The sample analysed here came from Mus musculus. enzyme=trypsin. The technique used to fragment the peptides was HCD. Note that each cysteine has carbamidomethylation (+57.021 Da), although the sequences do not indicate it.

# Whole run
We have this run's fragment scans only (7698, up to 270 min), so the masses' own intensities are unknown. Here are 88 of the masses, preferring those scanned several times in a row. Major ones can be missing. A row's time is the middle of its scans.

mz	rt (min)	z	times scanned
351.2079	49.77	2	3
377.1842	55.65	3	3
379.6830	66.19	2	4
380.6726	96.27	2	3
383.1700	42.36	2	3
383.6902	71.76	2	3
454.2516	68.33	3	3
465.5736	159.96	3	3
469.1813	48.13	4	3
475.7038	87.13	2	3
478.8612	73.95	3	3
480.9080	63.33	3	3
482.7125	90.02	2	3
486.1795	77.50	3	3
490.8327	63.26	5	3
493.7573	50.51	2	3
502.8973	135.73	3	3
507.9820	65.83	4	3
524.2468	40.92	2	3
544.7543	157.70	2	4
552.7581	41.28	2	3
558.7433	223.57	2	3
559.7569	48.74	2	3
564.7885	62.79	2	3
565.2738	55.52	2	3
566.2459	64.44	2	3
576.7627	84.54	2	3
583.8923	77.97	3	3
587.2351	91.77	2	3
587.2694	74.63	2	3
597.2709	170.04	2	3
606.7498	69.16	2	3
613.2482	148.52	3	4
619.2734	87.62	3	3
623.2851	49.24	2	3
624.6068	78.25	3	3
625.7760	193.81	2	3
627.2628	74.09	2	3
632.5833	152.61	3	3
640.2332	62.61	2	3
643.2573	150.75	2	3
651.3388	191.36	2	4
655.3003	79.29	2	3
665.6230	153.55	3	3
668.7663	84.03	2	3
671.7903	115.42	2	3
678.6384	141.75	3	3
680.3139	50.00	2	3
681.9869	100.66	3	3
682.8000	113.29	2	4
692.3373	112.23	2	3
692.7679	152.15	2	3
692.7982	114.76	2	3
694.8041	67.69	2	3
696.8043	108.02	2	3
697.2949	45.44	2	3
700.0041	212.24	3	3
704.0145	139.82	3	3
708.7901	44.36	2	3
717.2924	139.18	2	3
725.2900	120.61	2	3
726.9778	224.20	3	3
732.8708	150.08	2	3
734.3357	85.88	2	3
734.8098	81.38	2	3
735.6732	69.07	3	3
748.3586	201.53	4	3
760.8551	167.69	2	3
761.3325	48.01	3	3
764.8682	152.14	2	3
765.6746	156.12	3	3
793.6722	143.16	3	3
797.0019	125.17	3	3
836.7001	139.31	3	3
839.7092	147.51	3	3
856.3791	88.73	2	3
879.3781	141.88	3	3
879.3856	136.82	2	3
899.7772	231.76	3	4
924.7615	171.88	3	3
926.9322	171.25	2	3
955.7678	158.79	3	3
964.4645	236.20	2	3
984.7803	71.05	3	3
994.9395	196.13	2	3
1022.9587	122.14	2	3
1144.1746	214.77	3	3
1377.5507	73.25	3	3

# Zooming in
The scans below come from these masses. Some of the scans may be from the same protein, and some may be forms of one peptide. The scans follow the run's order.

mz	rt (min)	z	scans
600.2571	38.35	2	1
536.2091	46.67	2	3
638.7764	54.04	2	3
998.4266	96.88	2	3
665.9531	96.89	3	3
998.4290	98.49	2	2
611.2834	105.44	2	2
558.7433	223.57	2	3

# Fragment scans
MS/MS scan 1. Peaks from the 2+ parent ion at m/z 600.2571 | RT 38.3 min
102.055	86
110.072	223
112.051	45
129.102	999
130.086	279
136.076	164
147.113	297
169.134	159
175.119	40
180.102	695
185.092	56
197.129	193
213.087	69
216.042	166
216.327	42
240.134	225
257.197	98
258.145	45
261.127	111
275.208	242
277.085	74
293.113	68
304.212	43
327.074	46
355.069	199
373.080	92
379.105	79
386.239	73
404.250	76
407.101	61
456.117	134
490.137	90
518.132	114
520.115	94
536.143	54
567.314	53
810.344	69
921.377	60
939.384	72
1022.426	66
Marked peaks: y1 +K 147.113, y2 +K 275.208, y3 +E 404.250, y4 +Y 567.314, y5 +Y[Phospho] 810.344, y6 +E 939.384, b2 +IM[Oxidation] 261.127, y1-H2O 129.102, y1-NH3 130.086, y2-H2O 257.197, y3-H2O 386.239, y6-H2O 921.377, y7-CH4SO 1022.426, b2-CH4SO 197.129, internal EY[Phospho]Y-H2O 518.132, internal M[Oxidation]EY[Phospho] 520.115, internal EY[Phospho]Y 536.143, E immonium 102.055, Y immonium 136.076, Y(ph) immonium 216.042
Proposed peptide: IM[Oxidation]EY[Phospho]YEKK, probability 0.95

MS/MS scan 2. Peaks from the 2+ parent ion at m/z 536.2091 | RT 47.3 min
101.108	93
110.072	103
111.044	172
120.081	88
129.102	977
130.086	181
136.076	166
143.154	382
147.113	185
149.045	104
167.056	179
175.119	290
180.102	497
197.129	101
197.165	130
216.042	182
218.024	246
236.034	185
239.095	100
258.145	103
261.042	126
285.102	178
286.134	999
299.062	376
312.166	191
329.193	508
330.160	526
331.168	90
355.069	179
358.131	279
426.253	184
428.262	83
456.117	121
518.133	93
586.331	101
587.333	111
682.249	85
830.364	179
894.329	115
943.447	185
Marked peaks: y1 +K 147.113, y4 +YY[Phospho]E 682.249, y1-H2O 129.102, y1-NH3 130.086, y2-H2O 258.145, y6-CH4SO 894.329, b2-CH4SO 197.129, K immonium 101.108, Y immonium 136.076, Y(ph) immonium 216.042
Proposed peptide: IM[Oxidation]EYY[Phospho]EK, probability 0.55; IM[Oxidation]EY[Phospho]YEK, probability 0.35
Same sequence; the site is what is uncertain.

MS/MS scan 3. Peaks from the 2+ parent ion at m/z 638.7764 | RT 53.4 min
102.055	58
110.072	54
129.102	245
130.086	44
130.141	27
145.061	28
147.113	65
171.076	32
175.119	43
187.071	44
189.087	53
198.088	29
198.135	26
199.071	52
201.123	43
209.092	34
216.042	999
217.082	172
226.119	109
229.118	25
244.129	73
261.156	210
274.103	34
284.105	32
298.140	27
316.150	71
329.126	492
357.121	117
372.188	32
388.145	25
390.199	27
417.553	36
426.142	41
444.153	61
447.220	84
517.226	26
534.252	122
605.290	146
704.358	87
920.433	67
Marked peaks: y1 +K 147.113, y2 +N 261.156, y3 +E 390.199, y4 +G 447.220, y5 +S 534.252, y6 +A 605.290, y7 +V 704.358, y9 +SE 920.433, b2 +Y[Phospho]L 357.121, b3 +S 444.153, y1-H2O 129.102, y1-NH3 130.086, y2-NH3 244.129, y3-H2O 372.188, y5-NH3 517.226, b3-H2O 426.142, a1 216.042, a2 329.126, internal SG 145.061, internal GE 187.071, internal SE-CO 189.087, internal SE-H2O 199.071, internal LS 201.123, internal SE 217.082, internal EV 229.118, internal SGE 274.103, internal SEV-H2O 298.140, internal SEV 316.150, internal SGEN 388.145, E immonium 102.055
Proposed peptide: Y[Phospho]LSEVASGENK, probability 0.99

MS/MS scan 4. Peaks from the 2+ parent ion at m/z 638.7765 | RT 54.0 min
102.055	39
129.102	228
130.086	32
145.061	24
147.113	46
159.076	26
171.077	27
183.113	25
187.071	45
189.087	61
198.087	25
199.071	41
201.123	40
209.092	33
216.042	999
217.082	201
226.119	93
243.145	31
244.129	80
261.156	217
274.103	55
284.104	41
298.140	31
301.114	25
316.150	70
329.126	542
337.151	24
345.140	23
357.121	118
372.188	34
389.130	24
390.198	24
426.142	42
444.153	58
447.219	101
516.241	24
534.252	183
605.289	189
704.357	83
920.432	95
The same precursor as scan 3. Shared peaks include scan 3's y1, y2, y3, y4, y5, y6, y7 and y9.
Marked peaks: y1 +K 147.113, y2 +N 261.156, y3 +E 390.198, y4 +G 447.219, y5 +S 534.252, y6 +A 605.289, y7 +V 704.357, y9 +SE 920.432, b2 +Y[Phospho]L 357.121, b3 +S 444.153, y1-H2O 129.102, y1-NH3 130.086, y2-H2O 243.145, y2-NH3 244.129, y3-H2O 372.188, y5-H2O 516.241, b3-H2O 426.142, a1 216.042, a2 329.126, internal SG 145.061, internal AS 159.076, internal LS-H2O 183.113, internal GE 187.071, internal SE-CO 189.087, internal SE-H2O 199.071, internal LS 201.123, internal SE 217.082, internal SGE 274.103, internal SEV-H2O 298.140, internal GEN 301.114, internal SEV 316.150, internal ASGE 345.140, E immonium 102.055
Proposed peptide: Y[Phospho]LSEVASGENK, probability 0.99

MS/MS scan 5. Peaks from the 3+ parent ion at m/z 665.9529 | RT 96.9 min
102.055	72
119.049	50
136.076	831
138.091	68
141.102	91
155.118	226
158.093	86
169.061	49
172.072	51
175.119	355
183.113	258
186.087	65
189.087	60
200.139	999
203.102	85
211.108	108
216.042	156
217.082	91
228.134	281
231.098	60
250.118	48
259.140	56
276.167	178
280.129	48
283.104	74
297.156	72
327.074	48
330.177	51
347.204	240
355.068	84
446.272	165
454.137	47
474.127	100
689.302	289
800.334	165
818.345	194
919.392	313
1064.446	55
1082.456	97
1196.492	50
Marked peaks: y1 +R 175.119, y2 +T 276.167, y3 +A 347.204, y4 +V 446.272, y5 +Y[Phospho] 689.302, y6 +E 818.345, y7 +T 919.392, y8 +Y 1082.456, y9 +N 1196.492, b2 +NL 228.134, y1-NH3 158.093, y2-NH3 259.140, y3-NH3 330.177, y6-H2O 800.334, y8-H2O 1064.446, b2-NH3 211.108, b3-H2O 297.156, a2 200.139, internal GN 172.072, internal NA 186.087, internal SE-CO 189.087, internal TE-CO 203.102, internal SE 217.082, internal TE 231.098, internal TEY[Phospho] 474.127, E immonium 102.055, Y immonium 136.076, Y(ph) immonium 216.042
Proposed peptide: NLSEGNNANYTEY[Phospho]VATR, probability 0.99

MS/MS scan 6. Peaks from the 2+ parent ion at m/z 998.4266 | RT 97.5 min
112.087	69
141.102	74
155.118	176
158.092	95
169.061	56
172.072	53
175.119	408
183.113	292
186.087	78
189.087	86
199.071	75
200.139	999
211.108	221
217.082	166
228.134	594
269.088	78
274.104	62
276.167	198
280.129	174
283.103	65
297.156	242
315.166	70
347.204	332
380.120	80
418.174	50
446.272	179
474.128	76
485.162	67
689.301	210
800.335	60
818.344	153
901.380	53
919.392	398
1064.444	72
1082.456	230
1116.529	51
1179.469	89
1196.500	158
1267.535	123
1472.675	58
The same neutral mass as scan 5, in a different charge state. Shared peaks include that scan's y2, y3, y4, y5, y6, y7, y8 and y9.
Marked peaks: y1 +R 175.119, y2 +T 276.167, y3 +A 347.204, y4 +V 446.272, y5 +Y[Phospho] 689.301, y6 +E 818.344, y7 +T 919.392, y8 +Y 1082.456, y9 +N 1196.500, y10 +A 1267.535, b2 +NL 228.134, b3 +S 315.166, y1-NH3 158.092, y6-H2O 800.335, y7-H2O 901.380, y8-H2O 1064.444, y9-NH3 1179.469, b2-NH3 211.108, b3-H2O 297.156, a2 200.139, internal GN 172.072, internal NA 186.087, internal SE-CO 189.087, internal SE-H2O 199.071, internal SE 217.082, internal SEG 274.104, internal TEY[Phospho] 474.128, R-NH3 immonium 112.087
Proposed peptide: NLSEGNNANYTEY[Phospho]VATR, probability 0.99

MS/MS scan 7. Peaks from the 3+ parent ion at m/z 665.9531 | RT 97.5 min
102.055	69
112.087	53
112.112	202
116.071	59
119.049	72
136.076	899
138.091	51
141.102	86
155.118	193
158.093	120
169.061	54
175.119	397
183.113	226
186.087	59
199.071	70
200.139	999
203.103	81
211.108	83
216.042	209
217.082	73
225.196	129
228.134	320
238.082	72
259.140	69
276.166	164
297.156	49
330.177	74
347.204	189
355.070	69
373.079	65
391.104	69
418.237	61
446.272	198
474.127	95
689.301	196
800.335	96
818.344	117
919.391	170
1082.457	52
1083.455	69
The same precursor as scan 5. Recurring here: that scan's y1, y2, y3, y4, y5, y6, y7 and y8.
Marked peaks: y1 +R 175.119, y2 +T 276.166, y3 +A 347.204, y4 +V 446.272, y5 +Y[Phospho] 689.301, y6 +E 818.344, y7 +T 919.391, y8 +Y 1082.457, b2 +NL 228.134, y1-NH3 158.093, y2-NH3 259.140, y3-NH3 330.177, y6-H2O 800.335, b2-NH3 211.108, b3-H2O 297.156, a2 200.139, internal NA 186.087, internal SE-H2O 199.071, internal SE 217.082, internal EY[Phospho]-H2O 355.070, internal EY[Phospho] 373.079, internal TEY[Phospho] 474.127, E immonium 102.055, R-NH3 immonium 112.087, Y immonium 136.076, Y(ph) immonium 216.042, y8 isotope 1083.455
Proposed peptide: NLSEGNNANYTEY[Phospho]VATR, probability 0.99

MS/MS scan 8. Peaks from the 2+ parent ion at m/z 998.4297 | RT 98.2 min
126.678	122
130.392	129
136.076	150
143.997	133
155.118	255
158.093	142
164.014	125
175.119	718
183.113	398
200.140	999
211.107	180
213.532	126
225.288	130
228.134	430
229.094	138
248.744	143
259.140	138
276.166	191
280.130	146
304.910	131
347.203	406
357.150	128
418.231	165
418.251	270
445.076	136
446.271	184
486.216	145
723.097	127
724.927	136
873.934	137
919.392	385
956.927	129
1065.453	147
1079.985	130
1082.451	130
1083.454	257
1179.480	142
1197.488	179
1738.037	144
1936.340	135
Same precursor as scan 6. Recurring here: scan 6's b2, y1, y2, y3, y4, y7 and y8.
Marked peaks: y1 +R 175.119, y2 +T 276.166, y3 +A 347.203, y4 +V 446.271, y7 +TEY[Phospho] 919.392, y8 +Y 1082.451, b2 +NL 228.134, y1-NH3 158.093, y2-NH3 259.140, y9-NH3 1179.480, b2-NH3 211.107, a2 200.140, internal NN 229.094, internal GNNA 357.150, Y immonium 136.076
Proposed peptide: NLSEGNNANYTEY[Phospho]VATR, probability 0.80; none of these, probability 0.20

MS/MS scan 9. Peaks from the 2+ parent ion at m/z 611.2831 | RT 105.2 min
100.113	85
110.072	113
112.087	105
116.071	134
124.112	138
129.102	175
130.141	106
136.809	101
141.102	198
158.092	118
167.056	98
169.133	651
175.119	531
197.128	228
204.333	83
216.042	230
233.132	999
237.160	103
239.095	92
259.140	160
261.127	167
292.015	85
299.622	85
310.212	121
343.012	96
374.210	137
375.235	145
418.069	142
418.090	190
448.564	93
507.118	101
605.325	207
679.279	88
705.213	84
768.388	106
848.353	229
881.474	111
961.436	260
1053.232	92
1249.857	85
Marked peaks: y1 +R 175.119, y3 +VT 375.235, y5 +TE 605.325, y6 +Y[Phospho] 848.353, y7 +L 961.436, b2 +M[Oxidation]L 261.127, b3 +L 374.210, y1-NH3 158.092, y2-NH3 259.140, b2-CH4SO 197.128, b3-CH4SO 310.212, a2 233.132, R-NH3 immonium 112.087, Y(ph) immonium 216.042
Proposed peptide: M[Oxidation]LLY[Phospho]TEVTR, probability 0.99

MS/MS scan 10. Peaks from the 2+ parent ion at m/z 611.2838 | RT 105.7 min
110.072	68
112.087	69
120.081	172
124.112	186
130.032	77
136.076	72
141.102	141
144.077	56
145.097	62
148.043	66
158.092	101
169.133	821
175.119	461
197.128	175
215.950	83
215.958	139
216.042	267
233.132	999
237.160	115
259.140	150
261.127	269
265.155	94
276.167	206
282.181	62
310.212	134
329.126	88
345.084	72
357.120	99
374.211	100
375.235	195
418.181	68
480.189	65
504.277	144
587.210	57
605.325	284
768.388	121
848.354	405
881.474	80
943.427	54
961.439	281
Same precursor as scan 9. Shared peaks include scan 9's b2, b3, y1, y3, y5, y6 and y7.
Marked peaks: y1 +R 175.119, y2 +T 276.167, y3 +V 375.235, y4 +E 504.277, y5 +T 605.325, y6 +Y[Phospho] 848.354, y7 +L 961.439, b2 +M[Oxidation]L 261.127, b3 +L 374.211, y1-NH3 158.092, y2-NH3 259.140, y7-H2O 943.427, b2-CH4SO 197.128, b3-CH4SO 310.212, a2 233.132, internal LY[Phospho]-CO 329.126, internal Y[Phospho]T 345.084, internal LY[Phospho] 357.120, internal LY[Phospho]TE 587.210, R-NH3 immonium 112.087, Y immonium 136.076, Y(ph) immonium 216.042
Proposed peptide: M[Oxidation]LLY[Phospho]TEVTR, probability 0.99

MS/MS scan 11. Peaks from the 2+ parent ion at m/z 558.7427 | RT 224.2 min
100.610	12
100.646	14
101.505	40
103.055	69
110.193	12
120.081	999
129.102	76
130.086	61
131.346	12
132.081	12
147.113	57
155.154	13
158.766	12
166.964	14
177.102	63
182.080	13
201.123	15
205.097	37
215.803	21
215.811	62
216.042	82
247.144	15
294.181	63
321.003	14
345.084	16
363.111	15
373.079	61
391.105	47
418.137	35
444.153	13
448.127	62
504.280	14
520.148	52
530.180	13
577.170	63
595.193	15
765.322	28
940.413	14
Marked peaks: y1 +K 147.113, y2 +F 294.181, y5 +Y[Phospho]EV 765.322, b2 +FG 205.097, b4 +FY[Phospho] 595.193, y1-H2O 129.102, y1-NH3 130.086, y4-H2O 504.280, a2 177.102, internal VF 247.144, internal Y[Phospho]E-CO 345.084, internal FY[Phospho]-CO 363.111, internal Y[Phospho]E 373.079, internal FY[Phospho] 391.105, internal GFY[Phospho] 448.127, internal FY[Phospho]E 520.148, internal GFY[Phospho]E 577.170, F immonium 120.081, Y(ph) immonium 216.042
Proposed peptide: FGFY[Phospho]EVFK, probability 0.99

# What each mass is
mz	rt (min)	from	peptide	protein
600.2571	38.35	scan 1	IM[Oxidation]EY[Phospho]YEKK	Atp6v1e1
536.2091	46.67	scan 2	IM[Oxidation]EYY[Phospho]EK (site uncertain)	Atp6v1e1
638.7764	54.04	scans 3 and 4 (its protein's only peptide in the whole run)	Y[Phospho]LSEVASGENK	Ywhab (rests on one peptide)
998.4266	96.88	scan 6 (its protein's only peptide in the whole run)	NLSEGNNANYTEY[Phospho]VATR	Cdkl5 (rests on one peptide)
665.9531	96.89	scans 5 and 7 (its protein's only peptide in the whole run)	NLSEGNNANYTEY[Phospho]VATR	Cdkl5 (rests on one peptide)
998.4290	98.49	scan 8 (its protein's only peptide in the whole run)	NLSEGNNANYTEY[Phospho]VATR (uncertain)	Cdkl5, if the peptide is right (rests on one peptide)
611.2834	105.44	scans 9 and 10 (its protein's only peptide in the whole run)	M[Oxidation]LLY[Phospho]TEVTR	Gdi1 (rests on one peptide)
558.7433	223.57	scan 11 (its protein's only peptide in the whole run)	FGFY[Phospho]EVFK	Slc25a3 (rests on one peptide)

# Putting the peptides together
- Scans 1 and 2: 2 peptides of V-type proton ATPase subunit E 1 (Atp6v1e1, P50518). These scans cover residues 53-60 of its 226 residues.